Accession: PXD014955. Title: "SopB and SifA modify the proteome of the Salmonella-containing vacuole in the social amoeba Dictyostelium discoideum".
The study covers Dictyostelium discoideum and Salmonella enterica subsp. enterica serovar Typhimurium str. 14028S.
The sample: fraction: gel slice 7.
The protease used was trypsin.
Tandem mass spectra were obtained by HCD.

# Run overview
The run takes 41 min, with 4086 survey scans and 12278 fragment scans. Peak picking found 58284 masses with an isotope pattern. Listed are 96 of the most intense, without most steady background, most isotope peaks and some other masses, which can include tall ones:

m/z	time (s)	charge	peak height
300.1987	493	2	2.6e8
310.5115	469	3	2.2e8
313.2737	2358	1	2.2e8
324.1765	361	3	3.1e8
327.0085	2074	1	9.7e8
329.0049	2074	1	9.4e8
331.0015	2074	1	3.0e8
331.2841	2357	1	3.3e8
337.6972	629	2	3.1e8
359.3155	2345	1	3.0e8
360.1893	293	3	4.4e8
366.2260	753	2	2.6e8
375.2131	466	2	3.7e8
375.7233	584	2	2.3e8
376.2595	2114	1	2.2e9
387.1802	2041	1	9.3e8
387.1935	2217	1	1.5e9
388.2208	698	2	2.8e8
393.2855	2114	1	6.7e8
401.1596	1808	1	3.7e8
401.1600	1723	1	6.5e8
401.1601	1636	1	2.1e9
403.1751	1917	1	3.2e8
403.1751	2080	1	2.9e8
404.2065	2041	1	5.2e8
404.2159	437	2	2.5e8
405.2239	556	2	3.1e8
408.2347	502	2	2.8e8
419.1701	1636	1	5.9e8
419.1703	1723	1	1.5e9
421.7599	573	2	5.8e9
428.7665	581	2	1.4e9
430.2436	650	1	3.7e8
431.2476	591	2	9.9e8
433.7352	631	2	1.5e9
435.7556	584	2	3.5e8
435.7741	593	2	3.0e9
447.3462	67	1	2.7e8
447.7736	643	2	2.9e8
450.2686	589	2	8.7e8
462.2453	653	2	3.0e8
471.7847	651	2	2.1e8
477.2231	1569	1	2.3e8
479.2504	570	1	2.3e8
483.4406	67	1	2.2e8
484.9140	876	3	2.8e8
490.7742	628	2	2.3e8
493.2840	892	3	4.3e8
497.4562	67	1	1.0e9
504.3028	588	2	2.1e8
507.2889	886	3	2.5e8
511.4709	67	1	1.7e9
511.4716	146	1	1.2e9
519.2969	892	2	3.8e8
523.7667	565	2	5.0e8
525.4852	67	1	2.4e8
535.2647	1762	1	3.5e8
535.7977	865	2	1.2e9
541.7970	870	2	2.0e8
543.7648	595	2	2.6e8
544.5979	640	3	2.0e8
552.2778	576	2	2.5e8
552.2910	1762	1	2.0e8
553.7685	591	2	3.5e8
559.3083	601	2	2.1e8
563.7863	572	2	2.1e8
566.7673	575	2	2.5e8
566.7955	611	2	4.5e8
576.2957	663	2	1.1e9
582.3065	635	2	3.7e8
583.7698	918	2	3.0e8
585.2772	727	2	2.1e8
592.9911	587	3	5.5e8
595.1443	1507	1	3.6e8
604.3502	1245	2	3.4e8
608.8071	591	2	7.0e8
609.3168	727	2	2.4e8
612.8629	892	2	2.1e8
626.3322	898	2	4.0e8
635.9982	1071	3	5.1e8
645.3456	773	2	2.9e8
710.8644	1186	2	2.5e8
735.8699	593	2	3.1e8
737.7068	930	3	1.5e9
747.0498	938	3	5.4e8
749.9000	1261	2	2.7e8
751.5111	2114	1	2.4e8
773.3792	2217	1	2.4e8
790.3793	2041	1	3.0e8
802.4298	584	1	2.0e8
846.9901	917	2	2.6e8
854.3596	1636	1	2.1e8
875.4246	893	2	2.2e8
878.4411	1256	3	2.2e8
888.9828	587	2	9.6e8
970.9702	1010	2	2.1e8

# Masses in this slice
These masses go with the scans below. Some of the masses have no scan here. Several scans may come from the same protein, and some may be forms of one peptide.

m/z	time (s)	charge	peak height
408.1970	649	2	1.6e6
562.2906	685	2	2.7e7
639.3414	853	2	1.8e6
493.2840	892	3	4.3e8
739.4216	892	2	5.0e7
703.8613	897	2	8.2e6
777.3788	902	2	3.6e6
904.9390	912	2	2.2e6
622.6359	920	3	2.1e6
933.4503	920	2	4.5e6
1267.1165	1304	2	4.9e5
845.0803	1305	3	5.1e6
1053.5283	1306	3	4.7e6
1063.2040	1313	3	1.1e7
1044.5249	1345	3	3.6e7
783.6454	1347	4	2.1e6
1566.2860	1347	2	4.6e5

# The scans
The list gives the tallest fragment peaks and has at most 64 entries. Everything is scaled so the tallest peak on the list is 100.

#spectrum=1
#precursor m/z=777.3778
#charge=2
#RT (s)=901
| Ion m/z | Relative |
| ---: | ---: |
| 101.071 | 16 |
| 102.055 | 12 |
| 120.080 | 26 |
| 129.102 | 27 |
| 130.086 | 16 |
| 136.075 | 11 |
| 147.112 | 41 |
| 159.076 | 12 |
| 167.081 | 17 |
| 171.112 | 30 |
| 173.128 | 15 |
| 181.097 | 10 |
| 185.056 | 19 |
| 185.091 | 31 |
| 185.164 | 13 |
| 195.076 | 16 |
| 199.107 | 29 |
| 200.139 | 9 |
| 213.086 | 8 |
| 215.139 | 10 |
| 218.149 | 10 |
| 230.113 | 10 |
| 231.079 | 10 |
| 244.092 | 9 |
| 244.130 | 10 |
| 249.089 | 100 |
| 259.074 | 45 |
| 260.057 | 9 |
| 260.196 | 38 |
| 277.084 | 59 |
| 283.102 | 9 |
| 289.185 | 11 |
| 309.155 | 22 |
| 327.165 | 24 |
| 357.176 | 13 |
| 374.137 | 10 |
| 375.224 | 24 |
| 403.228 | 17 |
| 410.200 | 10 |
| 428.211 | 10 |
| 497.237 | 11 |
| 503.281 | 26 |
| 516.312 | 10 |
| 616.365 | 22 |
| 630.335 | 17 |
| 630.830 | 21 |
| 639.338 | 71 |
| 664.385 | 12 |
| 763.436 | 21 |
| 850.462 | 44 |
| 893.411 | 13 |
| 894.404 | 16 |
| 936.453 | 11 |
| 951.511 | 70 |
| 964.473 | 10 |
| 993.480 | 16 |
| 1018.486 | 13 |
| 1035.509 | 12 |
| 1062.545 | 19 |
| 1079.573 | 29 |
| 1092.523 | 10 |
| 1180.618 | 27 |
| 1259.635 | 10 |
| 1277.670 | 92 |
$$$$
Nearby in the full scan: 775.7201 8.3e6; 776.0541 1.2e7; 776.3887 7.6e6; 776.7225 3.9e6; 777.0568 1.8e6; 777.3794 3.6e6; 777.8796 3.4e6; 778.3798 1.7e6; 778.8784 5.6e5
Peptide: M[Oxidation]EPTQTSFLQDLK [high]
Protein: Large ribosomal subunit protein uL10 (rplp0, P22685)
Fragment assignments: Q immonium (101.071) | E immonium (102.055) | F immonium (120.080) | y1-H2O (129.102) | y1-NH3 (130.086) | y1 (147.112) | PT-CO internal (171.112) | PT-H2O internal (181.097) | PT internal (199.107) | b2-CH4SO (213.086) | TQ internal (230.113) | QD internal (244.092) | a2 (249.089) | b2-H2O (259.074) | y2 (260.196) | b2 (277.084) | PTQ-H2O internal (309.155) | PTQ internal (327.165) | LQD internal (357.176) | b3 (374.137) | y3 (375.224) | PTQT internal (428.211) | y4 (503.281) | y5 (616.365) | y11-H2O^2+ (630.335) | y11-NH3^2+ (630.830) | y11^2+ (639.338) | y6 (763.436) | y7 (850.462) | y8 (951.511) | y9-NH3 (1062.545) | y9 (1079.573) | y10 (1180.618) | y11 (1277.670)

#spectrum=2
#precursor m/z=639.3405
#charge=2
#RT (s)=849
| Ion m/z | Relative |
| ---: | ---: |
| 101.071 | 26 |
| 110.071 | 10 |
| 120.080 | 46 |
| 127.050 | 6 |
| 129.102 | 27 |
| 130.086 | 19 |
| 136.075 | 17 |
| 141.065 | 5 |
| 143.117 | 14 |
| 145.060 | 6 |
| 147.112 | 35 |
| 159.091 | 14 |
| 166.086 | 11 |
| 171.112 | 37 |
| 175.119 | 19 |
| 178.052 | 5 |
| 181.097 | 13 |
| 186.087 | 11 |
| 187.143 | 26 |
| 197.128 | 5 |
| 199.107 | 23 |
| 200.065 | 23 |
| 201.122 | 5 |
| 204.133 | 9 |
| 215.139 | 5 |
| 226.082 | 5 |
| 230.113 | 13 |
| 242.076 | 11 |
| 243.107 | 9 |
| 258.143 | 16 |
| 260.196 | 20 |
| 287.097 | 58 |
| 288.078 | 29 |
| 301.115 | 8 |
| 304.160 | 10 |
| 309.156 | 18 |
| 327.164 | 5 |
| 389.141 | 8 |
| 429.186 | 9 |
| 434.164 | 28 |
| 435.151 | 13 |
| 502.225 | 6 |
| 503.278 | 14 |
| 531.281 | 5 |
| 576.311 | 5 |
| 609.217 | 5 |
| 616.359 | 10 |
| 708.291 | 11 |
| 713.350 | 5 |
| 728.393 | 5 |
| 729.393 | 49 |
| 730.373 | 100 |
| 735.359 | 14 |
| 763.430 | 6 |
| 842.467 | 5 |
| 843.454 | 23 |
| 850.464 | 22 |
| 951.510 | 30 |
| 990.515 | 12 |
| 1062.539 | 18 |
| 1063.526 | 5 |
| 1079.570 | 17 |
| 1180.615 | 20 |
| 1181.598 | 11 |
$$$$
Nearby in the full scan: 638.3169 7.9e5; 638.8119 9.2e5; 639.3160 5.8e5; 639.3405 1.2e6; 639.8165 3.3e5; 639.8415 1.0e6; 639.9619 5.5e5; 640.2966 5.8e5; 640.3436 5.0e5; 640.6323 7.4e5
Relative to scan 1, the neutral mass is about 276.07 Da lighter. Recurring here: that scan's y2, y4, y5, y6, y7, y8, y9 and y10.
Peptide: PTQTSFLQDLK [high]
Protein: Large ribosomal subunit protein uL10 (rplp0, P22685)
Fragment assignments: Q immonium (101.071) | F immonium (120.080) | y1-H2O (129.102) | y1-NH3 (130.086) | y1 (147.112) | a2 (171.112) | b2-H2O (181.097) | b2 (199.107) | y2 (260.196) | b3-H2O (309.156) | b3 (327.164) | y4 (503.278) | y9-H2O^2+ (531.281) | y5 (616.359) | y6 (763.430) | y7 (850.464) | y8 (951.510) | y9-NH3 (1062.539) | y9 (1079.570) | y10 (1180.615)

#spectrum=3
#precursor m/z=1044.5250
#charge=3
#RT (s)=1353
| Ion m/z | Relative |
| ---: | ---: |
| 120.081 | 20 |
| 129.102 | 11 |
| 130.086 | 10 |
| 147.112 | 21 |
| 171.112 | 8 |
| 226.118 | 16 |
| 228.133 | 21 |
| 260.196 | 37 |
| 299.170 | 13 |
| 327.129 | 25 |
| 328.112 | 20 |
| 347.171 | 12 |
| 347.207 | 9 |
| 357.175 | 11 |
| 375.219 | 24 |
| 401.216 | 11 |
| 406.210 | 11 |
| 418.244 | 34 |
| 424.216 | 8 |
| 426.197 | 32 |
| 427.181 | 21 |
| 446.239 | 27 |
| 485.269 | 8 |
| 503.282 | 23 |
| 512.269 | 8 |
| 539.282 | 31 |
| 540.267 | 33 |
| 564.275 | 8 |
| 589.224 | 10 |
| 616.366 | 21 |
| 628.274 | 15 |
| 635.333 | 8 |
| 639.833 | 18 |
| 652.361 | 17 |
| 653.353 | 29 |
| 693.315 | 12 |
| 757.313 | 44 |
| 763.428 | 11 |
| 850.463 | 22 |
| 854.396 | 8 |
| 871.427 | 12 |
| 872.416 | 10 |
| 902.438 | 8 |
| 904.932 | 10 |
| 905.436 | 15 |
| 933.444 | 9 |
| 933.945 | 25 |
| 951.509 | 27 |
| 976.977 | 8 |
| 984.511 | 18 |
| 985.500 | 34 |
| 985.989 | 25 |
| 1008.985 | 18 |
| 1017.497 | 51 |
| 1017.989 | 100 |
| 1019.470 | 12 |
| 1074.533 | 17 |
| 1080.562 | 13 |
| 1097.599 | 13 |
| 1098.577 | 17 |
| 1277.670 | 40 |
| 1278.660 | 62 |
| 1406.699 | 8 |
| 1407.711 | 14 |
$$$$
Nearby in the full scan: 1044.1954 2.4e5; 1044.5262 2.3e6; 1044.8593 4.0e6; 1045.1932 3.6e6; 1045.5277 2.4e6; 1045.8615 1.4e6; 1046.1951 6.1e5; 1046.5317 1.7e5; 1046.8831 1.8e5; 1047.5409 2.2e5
Relative to scan 1, the neutral mass is about 1577.81 Da heavier. The peaks in common include that scan's y1, y2, y3, y4, y5, y6, y7 and y8.
Peptide: AGVFAPNDVIIPAGPTGM[Oxidation]EPTQ[Deamidated]TSFLQDLK [high]
Protein: Large ribosomal subunit protein uL10 (rplp0, P22685)
Fragment assignments: F immonium (120.081) | y1-H2O (129.102) | y1-NH3 (130.086) | y1 (147.112) | PAG internal (226.118) | b3 (228.133) | y2 (260.196) | PND internal (327.129) | LQD internal (357.175) | y3 (375.219) | a5 (418.244) | PAGPT internal (424.216) | PNDV internal (426.197) | b5 (446.239) | y4-H2O (485.269) | y4 (503.282) | PNDVI internal (539.282) | y5 (616.366) | y11^2+ (639.833) | PNDVII internal (652.361) | y6 (763.428) | y7 (850.463) | b9-NH3 (854.396) | b9 (871.427) | y16^2+ (905.436) | y17^2+ (933.945) | y8 (951.509) | b10 (984.511) | y19-CH4SO^2+ (985.989) | y19-H2O^2+ (1008.985) | y19^2+ (1017.989) | y20^2+ (1074.533) | y9 (1080.562) | b11 (1097.599) | y11 (1278.660) | y12 (1407.711)

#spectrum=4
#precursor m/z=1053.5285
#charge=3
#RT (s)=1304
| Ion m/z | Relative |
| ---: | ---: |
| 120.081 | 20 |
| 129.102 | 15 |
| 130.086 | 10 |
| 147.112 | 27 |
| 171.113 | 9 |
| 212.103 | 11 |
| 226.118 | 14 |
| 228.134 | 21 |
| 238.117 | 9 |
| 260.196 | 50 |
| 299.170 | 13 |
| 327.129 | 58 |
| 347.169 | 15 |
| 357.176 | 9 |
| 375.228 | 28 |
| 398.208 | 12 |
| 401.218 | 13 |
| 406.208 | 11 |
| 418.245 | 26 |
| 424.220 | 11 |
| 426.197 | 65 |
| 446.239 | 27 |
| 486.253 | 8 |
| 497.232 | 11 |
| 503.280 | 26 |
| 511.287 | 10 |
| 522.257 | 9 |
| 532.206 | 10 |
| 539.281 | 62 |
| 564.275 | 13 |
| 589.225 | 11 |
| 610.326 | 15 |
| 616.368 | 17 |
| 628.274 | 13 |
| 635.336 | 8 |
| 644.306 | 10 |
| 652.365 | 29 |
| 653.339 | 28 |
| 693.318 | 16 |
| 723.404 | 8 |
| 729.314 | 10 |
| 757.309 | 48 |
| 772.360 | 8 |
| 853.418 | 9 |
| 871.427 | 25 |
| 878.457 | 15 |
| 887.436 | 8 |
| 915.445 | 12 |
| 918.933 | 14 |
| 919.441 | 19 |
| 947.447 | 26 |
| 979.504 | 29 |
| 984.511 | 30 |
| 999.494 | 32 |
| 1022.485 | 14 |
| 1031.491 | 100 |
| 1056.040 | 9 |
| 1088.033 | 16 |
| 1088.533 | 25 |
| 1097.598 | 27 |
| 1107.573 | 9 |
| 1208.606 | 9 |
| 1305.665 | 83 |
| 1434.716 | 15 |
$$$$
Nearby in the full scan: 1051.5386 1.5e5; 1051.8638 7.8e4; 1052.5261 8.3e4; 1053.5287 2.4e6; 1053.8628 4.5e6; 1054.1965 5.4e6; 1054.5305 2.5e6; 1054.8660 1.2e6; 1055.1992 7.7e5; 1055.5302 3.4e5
Against scan 3, the neutral mass is about 27.01 Da heavier. Recurring here: that scan's b5, b9, b10, b11, y1, y2, y4 and y5. Moved by the same mass, divided by the ion's charge: scan 3's y9 to 1107.573, y11 to 1305.665, y11^2+ to 653.339, y12 to 1434.716, y16^2+ to 918.933.
Peptide: AGVFAPNDVIIPAGPTGM[Oxidation]EPTQTS[Formyl]FLQDLK [fairly high]
Protein: Large ribosomal subunit protein uL10 (rplp0, P22685)
Fragment assignments: F immonium (120.081) | y1-H2O (129.102) | y1-NH3 (130.086) | y1 (147.112) | PN internal (212.103) | PAG internal (226.118) | b3 (228.134) | y2 (260.196) | PND internal (327.129) | LQD internal (357.176) | a5 (418.245) | PAGPT internal (424.220) | PNDV internal (426.197) | b5 (446.239) | y4-NH3 (486.253) | y4 (503.280) | PTGM[Oxidation]E internal (532.206) | PNDVI internal (539.281) | y5 (616.368) | PNDVII internal (652.365) | y11^2+ (653.339) | b8 (772.360) | b9-H2O (853.418) | b9 (871.427) | y7 (878.457) | y17-CH4SO^2+ (915.445) | y16^2+ (918.933) | y16^2+ isotope (919.441) | y17^2+ (947.447) | y8 (979.504) | b10 (984.511) | y19-CH4SO^2+ (999.494) | y19-H2O^2+ (1022.485) | y19^2+ (1031.491) | y20-CH4SO^2+ (1056.040) | y20^2+ (1088.033) | y20^2+ isotope (1088.533) | b11 (1097.598) | y9 (1107.573) | y10 (1208.606) | y11 (1305.665) | y12 (1434.716)

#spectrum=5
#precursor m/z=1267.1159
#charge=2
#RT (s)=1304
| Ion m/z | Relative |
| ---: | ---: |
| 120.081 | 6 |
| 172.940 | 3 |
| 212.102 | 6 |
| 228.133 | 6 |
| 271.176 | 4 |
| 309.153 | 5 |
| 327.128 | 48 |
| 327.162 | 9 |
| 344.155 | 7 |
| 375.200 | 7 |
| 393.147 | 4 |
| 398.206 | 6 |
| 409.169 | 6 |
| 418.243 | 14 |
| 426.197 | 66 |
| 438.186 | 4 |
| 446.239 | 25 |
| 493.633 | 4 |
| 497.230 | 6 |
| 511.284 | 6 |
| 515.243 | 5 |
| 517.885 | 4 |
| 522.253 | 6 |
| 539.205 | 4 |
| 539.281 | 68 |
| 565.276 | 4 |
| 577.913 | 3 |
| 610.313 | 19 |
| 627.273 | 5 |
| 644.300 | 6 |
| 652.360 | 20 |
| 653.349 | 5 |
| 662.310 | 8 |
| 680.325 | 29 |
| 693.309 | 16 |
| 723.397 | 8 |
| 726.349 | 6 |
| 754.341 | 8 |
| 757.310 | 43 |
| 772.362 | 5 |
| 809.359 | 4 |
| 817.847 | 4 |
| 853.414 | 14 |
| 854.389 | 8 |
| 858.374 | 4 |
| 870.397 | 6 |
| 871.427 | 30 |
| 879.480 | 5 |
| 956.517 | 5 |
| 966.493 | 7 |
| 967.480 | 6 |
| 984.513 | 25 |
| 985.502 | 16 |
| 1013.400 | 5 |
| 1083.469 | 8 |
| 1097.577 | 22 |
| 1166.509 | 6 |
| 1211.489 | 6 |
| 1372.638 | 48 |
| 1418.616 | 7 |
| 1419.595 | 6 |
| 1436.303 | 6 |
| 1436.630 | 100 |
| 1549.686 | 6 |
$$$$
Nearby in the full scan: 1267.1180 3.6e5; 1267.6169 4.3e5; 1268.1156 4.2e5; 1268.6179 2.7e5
Against scan 3, this peptide measures about 598.34 Da lighter. Shared peaks include that scan's b3, b5, b9 and b10. Moved by the same mass: that scan's y11 to 680.325 (y6 here), y12 to 809.359 (y7 here).
Peptide: AGVFAPNDVIIPAGPTGM[Oxidation]EPTQTSF [fairly high]
Protein: Large ribosomal subunit protein uL10 (rplp0, P22685)
Fragment assignments: F immonium (120.081) | b3 (228.133) | PTQ-H2O internal (309.153) | PND internal (327.128) | PTQ internal (327.162) | b4 (375.200) | a5 (418.243) | PNDV internal (426.197) | b5 (446.239) | PTQTS internal (515.243) | PNDVI internal (539.281) | PNDVII internal (652.360) | y6-H2O (662.310) | y6 (680.325) | b8-H2O (754.341) | b8 (772.362) | y7 (809.359) | b9-H2O (853.414) | b9-NH3 (854.389) | b9 (871.427) | a10 (956.517) | b10-H2O (966.493) | b10-NH3 (967.480) | b10 (984.513) | y14-CH4SO (1372.638) | y14-H2O (1418.616) | y14-NH3 (1419.595) | y14 (1436.630)

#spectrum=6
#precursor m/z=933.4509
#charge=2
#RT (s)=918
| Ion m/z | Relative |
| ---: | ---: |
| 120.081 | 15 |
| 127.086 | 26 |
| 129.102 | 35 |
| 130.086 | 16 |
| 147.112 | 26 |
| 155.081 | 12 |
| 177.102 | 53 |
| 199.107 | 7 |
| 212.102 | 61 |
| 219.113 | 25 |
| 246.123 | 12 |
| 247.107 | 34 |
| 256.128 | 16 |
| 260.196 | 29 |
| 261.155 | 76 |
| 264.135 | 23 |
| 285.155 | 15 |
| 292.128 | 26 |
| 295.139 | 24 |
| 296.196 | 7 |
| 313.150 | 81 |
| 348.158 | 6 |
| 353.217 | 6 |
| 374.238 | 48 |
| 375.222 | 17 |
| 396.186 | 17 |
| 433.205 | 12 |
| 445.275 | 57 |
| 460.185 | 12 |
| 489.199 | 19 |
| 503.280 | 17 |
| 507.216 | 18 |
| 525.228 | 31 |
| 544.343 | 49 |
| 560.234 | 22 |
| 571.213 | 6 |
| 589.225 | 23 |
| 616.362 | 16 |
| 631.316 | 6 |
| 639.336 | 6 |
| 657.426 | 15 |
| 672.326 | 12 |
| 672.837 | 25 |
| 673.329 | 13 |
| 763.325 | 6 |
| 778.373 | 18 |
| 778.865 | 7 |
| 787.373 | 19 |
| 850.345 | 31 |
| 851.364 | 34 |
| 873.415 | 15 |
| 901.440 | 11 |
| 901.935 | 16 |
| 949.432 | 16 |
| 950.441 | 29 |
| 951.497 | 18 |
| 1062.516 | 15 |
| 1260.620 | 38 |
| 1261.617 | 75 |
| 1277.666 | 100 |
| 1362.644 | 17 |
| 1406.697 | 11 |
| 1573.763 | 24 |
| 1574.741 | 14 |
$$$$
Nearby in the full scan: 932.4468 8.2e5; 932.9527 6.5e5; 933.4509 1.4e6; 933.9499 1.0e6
Against scan 1, this peptide measures about 312.15 Da heavier. Recurring here: that scan's y1, y2, y3, y4, y5, y11 and y11^2+. Shifted by that mass: that scan's b2 to 589.225 (b6 here).
Peptide: GPTGM[Oxidation]EPTQTSFLQDLK [high]
Protein: Large ribosomal subunit protein uL10 (rplp0, P22685)
Fragment assignments: F immonium (120.081) | a2 (127.086) | y1-H2O (129.102) | y1-NH3 (130.086) | y1 (147.112) | b2 (155.081) | b3 (256.128) | y2 (260.196) | a4 (285.155) | b4-H2O (295.139) | b4 (313.150) | y3 (375.222) | b5-CH4SO (396.186) | b5 (460.185) | y4 (503.280) | b6-CH4SO (525.228) | b6-H2O (571.213) | b6 (589.225) | y5 (616.362) | y11^2+ (639.336) | y11 (1277.666) | y12 (1406.697)

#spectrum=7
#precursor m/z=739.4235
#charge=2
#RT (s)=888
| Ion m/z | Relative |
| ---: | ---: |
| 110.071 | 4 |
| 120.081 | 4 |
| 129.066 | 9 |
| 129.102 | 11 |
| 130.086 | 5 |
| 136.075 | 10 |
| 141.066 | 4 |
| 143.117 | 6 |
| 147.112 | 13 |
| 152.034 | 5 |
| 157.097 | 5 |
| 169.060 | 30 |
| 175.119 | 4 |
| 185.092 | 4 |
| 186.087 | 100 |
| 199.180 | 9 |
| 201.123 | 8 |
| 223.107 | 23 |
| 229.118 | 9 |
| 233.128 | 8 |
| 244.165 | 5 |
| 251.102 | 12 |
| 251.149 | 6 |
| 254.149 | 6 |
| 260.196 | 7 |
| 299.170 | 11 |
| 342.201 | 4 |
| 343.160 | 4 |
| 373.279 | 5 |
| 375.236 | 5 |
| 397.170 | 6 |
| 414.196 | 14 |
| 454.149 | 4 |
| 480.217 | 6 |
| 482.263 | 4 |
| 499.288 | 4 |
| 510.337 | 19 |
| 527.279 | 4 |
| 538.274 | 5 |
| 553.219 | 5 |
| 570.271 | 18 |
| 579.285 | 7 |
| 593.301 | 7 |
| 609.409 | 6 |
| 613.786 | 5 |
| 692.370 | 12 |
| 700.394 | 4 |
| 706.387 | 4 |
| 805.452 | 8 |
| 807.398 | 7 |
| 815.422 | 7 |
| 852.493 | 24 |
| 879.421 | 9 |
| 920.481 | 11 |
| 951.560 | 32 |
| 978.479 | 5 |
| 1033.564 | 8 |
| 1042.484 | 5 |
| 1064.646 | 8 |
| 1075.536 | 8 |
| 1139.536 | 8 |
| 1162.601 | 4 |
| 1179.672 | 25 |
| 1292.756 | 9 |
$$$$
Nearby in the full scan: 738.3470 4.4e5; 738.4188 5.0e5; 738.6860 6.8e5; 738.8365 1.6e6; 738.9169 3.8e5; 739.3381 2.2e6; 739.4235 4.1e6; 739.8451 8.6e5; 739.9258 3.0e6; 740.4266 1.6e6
Peptide: GQIDIVNEVHIIK [high]
Protein: Large ribosomal subunit protein uL10 (rplp0, P22685)
Fragment assignments: H immonium (110.071) | y1-H2O (129.102) | y1-NH3 (130.086) | y1 (147.112) | b2-NH3 (169.060) | b2 (186.087) | ID-CO internal (201.123) | ID internal (229.118) | HI internal (251.149) | y2 (260.196) | b3 (299.170) | IDI internal (342.201) | VNE internal (343.160) | y3 (373.279) | b4-NH3 (397.170) | b4 (414.196) | NEVH internal (480.217) | a5 (499.288) | y4 (510.337) | b5 (527.279) | y5 (609.409) | y7 (852.493) | y8 (951.560) | y9 (1064.646) | y10 (1179.672) | y11 (1292.756)

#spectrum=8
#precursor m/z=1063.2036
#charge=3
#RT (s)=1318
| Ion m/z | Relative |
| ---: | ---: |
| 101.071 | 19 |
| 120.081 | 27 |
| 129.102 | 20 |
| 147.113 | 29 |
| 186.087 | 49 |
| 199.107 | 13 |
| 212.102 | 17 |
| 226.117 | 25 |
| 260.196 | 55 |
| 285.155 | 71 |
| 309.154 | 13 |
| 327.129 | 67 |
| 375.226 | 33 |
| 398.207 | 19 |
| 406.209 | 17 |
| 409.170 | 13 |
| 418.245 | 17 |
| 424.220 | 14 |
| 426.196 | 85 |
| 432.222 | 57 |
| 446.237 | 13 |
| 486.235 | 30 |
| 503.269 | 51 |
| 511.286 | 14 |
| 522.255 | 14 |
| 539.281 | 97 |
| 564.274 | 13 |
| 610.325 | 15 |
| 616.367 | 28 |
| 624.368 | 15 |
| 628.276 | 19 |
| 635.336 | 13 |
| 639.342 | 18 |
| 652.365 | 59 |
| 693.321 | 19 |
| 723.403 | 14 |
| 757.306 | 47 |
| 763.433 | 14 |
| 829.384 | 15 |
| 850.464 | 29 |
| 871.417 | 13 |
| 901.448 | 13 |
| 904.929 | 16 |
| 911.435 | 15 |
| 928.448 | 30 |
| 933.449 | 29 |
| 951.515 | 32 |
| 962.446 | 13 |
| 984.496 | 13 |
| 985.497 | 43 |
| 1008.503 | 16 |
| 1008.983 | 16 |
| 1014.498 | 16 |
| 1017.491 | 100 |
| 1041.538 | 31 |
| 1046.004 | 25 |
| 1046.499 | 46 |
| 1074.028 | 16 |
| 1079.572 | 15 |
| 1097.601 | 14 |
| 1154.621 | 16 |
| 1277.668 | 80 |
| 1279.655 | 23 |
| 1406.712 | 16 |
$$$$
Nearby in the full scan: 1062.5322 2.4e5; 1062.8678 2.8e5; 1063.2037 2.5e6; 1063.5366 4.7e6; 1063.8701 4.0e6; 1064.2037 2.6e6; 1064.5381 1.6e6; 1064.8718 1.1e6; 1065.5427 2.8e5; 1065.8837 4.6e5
Relative to scan 4, the neutral mass is about 29.03 Da heavier. Shared peaks include scan 4's y1, y2 and y5. Shifted by that mass, divided by the ion's charge: scan 4's y16^2+ to 933.449 (y17^2+ here).
Peptide: [Carbamidomethyl]-AGVFAPNDVIIPAGPTGM[Oxidation]EPTQTSFLQDLK [medium]
Protein: Large ribosomal subunit protein uL10 (rplp0, P22685), if the peptide is right
Fragment assignments: a1 (101.071) | F immonium (120.081) | y1-H2O (129.102) | y1 (147.113) | b2 (186.087) | PT internal (199.107) | PN internal (212.102) | PAG internal (226.117) | y2 (260.196) | b3 (285.155) | PND internal (327.129) | y3 (375.226) | PAGPT internal (424.220) | PNDV internal (426.196) | b4 (432.222) | PNDVI internal (539.281) | y5 (616.367) | y11^2+ (639.342) | PNDVII internal (652.365) | y6 (763.433) | b8 (829.384) | y7 (850.464) | y17-CH4SO^2+ (901.448) | y16^2+ (904.929) | b9 (928.448) | y17^2+ (933.449) | y8 (951.515) | y19-CH4SO^2+ (985.497) | y19-NH3^2+ (1008.983) | y19^2+ (1017.491) | b10 (1041.538) | y20^2+ (1074.028) | y9 (1079.572) | b11 (1154.621) | y11 (1277.668) | y12 (1406.712)

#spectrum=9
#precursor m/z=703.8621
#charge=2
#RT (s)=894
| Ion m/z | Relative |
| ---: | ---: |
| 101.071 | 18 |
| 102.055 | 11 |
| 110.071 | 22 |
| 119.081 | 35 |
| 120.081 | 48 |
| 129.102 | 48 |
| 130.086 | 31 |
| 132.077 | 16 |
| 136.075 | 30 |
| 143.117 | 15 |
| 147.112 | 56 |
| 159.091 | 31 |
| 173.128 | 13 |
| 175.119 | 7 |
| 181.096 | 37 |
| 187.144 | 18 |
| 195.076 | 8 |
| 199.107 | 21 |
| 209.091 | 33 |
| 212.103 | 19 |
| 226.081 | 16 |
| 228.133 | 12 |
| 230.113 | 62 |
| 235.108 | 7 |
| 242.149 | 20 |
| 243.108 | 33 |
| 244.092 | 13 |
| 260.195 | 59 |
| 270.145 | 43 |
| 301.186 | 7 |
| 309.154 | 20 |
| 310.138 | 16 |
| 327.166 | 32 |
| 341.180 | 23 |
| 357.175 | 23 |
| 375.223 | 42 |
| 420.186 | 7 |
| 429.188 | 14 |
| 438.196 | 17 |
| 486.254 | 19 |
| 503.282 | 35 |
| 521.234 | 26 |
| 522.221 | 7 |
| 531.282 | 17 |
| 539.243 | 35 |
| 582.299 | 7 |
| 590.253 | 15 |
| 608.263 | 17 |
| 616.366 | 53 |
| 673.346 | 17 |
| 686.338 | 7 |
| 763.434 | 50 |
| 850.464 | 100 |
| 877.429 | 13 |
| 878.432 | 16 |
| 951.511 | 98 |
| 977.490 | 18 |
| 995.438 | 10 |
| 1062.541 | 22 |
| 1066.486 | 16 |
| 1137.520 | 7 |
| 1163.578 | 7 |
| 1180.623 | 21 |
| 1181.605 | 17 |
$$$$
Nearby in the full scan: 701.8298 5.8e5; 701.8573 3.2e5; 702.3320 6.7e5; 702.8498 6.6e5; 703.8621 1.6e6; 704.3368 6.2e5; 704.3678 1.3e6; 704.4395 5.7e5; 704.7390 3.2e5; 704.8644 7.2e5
Compared with scan 2, this peptide measures about 129.04 Da heavier. Recurring here: scan 2's y1, y2, y4, y5, y6, y7, y8 and y10.
Peptide: EPTQTSFLQDLK [high]
Protein: Large ribosomal subunit protein uL10 (rplp0, P22685)
Fragment assignments: Q immonium (101.071) | a1 (102.055) | F immonium (120.081) | y1-H2O (129.102) | y1-NH3 (130.086) | y1 (147.112) | a2 (199.107) | b2-H2O (209.091) | TQ-H2O internal (212.103) | TQ internal (230.113) | SF internal (235.108) | LQ internal (242.149) | QD internal (244.092) | y2 (260.195) | PTQ-H2O internal (309.154) | b3-H2O (310.138) | PTQ internal (327.166) | LQD internal (357.175) | y3 (375.223) | b4-H2O (438.196) | y4-NH3 (486.254) | y4 (503.282) | y9-H2O^2+ (531.282) | b5-H2O (539.243) | y10-NH3^2+ (582.299) | y5 (616.366) | y6 (763.434) | y7 (850.464) | y8 (951.511) | y9-NH3 (1062.541) | y10-NH3 (1163.578) | y10 (1180.623)

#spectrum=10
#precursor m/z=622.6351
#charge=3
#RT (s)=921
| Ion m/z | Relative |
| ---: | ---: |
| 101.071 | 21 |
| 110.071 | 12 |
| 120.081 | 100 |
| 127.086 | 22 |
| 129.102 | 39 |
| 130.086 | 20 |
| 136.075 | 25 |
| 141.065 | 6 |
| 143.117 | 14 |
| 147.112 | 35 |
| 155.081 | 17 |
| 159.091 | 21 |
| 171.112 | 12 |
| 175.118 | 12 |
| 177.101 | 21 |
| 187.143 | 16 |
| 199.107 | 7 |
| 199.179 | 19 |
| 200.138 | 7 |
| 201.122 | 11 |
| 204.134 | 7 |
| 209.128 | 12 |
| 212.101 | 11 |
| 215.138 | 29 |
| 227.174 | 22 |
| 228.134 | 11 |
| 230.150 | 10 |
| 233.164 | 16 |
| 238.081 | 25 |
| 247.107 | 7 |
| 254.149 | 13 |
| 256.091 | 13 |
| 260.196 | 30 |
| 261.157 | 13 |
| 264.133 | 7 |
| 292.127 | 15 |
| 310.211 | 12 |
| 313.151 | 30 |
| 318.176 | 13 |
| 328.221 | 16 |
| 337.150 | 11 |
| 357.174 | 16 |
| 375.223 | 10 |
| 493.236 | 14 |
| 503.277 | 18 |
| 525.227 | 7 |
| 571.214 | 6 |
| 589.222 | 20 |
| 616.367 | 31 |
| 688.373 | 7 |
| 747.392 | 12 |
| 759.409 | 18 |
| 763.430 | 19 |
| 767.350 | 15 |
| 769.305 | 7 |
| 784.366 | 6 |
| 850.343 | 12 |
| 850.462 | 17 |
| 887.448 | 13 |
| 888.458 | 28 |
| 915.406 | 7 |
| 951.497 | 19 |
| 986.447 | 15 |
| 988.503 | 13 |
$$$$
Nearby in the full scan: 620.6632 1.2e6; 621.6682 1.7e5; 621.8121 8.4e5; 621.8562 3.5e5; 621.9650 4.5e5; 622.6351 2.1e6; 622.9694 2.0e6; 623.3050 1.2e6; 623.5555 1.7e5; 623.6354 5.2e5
Same neutral mass as scan 6, in a different charge state and at about the same time. Shared peaks include that scan's b2, b4, b6, y1, y2, y3, y4 and y5.
Peptide: GPTGM[Oxidation]EPTQTSFLQDLK [high]
Protein: Large ribosomal subunit protein uL10 (rplp0, P22685)
Fragment assignments: Q immonium (101.071) | F immonium (120.081) | a2 (127.086) | y1-H2O (129.102) | y1-NH3 (130.086) | y1 (147.112) | b2 (155.081) | a3 (228.134) | y2 (260.196) | b4 (313.151) | LQD internal (357.174) | y3 (375.223) | y4 (503.277) | b6-CH4SO (525.227) | b6-H2O (571.214) | b6 (589.222) | y5 (616.367) | y6 (763.430) | b8-H2O (769.305) | y7 (850.462) | y8 (951.497)

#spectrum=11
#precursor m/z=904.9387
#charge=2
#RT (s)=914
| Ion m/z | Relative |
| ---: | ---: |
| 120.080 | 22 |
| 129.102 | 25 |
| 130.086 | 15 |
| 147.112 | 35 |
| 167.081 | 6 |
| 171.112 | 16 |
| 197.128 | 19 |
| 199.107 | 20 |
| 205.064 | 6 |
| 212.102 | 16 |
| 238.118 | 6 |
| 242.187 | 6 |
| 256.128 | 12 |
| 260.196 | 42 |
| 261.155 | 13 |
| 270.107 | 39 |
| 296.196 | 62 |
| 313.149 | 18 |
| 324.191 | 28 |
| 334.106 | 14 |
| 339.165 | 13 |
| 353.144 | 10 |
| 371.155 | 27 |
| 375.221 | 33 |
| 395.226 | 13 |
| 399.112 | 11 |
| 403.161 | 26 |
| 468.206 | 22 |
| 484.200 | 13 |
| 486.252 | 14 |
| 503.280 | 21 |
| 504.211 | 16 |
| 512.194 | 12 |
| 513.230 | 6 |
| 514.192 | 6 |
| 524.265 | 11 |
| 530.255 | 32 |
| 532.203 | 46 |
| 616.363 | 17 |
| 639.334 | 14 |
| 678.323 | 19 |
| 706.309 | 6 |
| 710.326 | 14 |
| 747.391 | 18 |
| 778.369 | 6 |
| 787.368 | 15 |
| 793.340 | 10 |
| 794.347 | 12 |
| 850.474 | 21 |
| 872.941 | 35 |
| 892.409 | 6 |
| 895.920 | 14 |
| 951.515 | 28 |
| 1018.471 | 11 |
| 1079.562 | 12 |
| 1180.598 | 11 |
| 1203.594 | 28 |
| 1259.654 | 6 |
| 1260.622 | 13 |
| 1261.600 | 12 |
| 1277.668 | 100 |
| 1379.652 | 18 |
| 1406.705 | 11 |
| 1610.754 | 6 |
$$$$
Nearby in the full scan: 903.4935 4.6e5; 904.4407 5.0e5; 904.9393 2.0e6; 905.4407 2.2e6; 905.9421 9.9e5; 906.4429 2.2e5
Against scan 10, this peptide measures about 57.02 Da lighter. Recurring here: scan 10's y1, y2, y3, y4, y5, y7 and y8. Moved by the same mass: scan 10's b4 to 256.128 (b3 here), b6 to 532.203 (b5 here).
Peptide: PTGM[Oxidation]EPTQTSFLQDLK [high]
Protein: Large ribosomal subunit protein uL10 (rplp0, P22685)
Fragment assignments: F immonium (120.080) | y1-H2O (129.102) | y1-NH3 (130.086) | y1 (147.112) | a2 (171.112) | b2 (199.107) | GM[Oxidation] internal (205.064) | b3-H2O (238.118) | y2-H2O (242.187) | b3 (256.128) | y2 (260.196) | GM[Oxidation]E internal (334.106) | b4-CH4SO (339.165) | y3 (375.221) | b4 (403.161) | b5-CH4SO (468.206) | y4-NH3 (486.252) | y4 (503.280) | a5 (504.211) | b5-H2O (514.192) | b5 (532.203) | y5 (616.363) | y11^2+ (639.334) | y7 (850.474) | p-CH4SO^2+ (872.941) | p-H2O^2+ (895.920) | y8 (951.515) | y9 (1079.562) | y10 (1180.598) | y11-H2O (1259.654) | y11-NH3 (1260.622) | y11 (1277.668) | y12 (1406.705) | y14 (1610.754)

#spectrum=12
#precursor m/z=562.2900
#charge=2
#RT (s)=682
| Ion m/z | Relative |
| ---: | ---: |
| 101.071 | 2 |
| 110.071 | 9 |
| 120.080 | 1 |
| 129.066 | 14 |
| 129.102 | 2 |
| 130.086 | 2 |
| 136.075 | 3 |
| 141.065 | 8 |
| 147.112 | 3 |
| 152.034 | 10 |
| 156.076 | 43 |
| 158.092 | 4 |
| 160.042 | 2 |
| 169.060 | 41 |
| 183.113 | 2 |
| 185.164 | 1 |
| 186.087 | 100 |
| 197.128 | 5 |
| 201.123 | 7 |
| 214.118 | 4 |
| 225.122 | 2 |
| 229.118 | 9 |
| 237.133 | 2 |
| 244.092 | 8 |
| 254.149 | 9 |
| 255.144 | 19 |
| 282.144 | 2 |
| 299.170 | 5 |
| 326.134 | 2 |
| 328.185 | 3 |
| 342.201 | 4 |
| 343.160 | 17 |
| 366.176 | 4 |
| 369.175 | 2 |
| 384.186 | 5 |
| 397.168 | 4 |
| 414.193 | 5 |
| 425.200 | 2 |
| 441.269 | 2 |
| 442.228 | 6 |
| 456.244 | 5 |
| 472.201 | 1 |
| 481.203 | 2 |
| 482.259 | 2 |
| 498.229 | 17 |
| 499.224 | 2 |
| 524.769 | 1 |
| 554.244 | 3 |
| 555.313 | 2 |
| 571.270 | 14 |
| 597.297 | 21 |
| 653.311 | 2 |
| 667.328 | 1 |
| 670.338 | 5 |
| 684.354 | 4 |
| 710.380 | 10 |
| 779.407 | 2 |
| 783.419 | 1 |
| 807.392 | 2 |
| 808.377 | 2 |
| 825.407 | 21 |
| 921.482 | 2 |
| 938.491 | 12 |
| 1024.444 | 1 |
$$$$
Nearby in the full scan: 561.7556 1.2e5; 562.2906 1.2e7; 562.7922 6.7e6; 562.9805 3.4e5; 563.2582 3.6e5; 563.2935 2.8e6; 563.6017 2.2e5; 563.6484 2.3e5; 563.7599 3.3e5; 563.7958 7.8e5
Relative to scan 7, the neutral mass is about 354.27 Da lighter. The peaks in common include that scan's b2, b3 and b4. Shifted by that mass: that scan's y4 to 156.076 (y1 here), y5 to 255.144 (y2 here), y7 to 498.229 (y4 here), y8 to 597.297 (y5 here), y9 to 710.380 (y6 here).
Peptide: GQIDIVNEVH [high]
Protein: Large ribosomal subunit protein uL10 (rplp0, P22685)
Fragment assignments: Q immonium (101.071) | H immonium (110.071) | y1 (156.076) | a2 (158.092) | b2-NH3 (169.060) | b2 (186.087) | ID-CO internal (201.123) | VN internal (214.118) | ID internal (229.118) | y2-H2O (237.133) | NE internal (244.092) | y2 (255.144) | b3-NH3 (282.144) | b3 (299.170) | DIV internal (328.185) | IDI internal (342.201) | VNE internal (343.160) | y3-H2O (366.176) | y3 (384.186) | b4-NH3 (397.168) | b4 (414.193) | IDIV internal (441.269) | DIVN internal (442.228) | IVNE internal (456.244) | y4-NH3 (481.203) | y4 (498.229) | y9-H2O^2+ (524.769) | y5 (597.297) | y6 (710.380) | y7-H2O (807.392) | y7-NH3 (808.377) | y7 (825.407) | y8 (938.491)

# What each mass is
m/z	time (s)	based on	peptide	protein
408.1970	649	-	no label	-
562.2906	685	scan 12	GQIDIVNEVH	rplp0
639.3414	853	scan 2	PTQTSFLQDLK	rplp0
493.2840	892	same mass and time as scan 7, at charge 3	GQIDIVNEVHIIK	rplp0
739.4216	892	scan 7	GQIDIVNEVHIIK	rplp0
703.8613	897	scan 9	EPTQTSFLQDLK	rplp0
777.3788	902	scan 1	M[Oxidation]EPTQTSFLQDLK	rplp0
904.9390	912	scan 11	PTGM[Oxidation]EPTQTSFLQDLK	rplp0
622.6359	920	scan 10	GPTGM[Oxidation]EPTQTSFLQDLK	rplp0
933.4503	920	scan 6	GPTGM[Oxidation]EPTQTSFLQDLK	rplp0
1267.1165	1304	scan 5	AGVFAPNDVIIPAGPTGM[Oxidation]EPTQTSF	rplp0
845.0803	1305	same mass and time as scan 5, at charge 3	AGVFAPNDVIIPAGPTGM[Oxidation]EPTQTSF	rplp0
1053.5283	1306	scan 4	AGVFAPNDVIIPAGPTGM[Oxidation]EPTQTS[Formyl]FLQDLK	rplp0
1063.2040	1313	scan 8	[Carbamidomethyl]-AGVFAPNDVIIPAGPTGM[Oxidation]EPTQTSFLQDLK (uncertain)	rplp0, if the peptide is right
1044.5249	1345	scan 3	AGVFAPNDVIIPAGPTGM[Oxidation]EPTQ[Deamidated]TSFLQDLK	rplp0
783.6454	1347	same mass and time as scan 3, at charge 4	AGVFAPNDVIIPAGPTGM[Oxidation]EPTQ[Deamidated]TSFLQDLK	rplp0
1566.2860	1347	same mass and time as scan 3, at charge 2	AGVFAPNDVIIPAGPTGM[Oxidation]EPTQ[Deamidated]TSFLQDLK	rplp0

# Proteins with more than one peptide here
- Scans 1, 2, 3, 4, 5, 6, 7, 9, 10, 11 and 12: 9 peptides of Large ribosomal subunit protein uL10 (rplp0, P22685). These scans cover residues 112-141 and 149-161 of its 305 residues. Scan 8 may belong here too.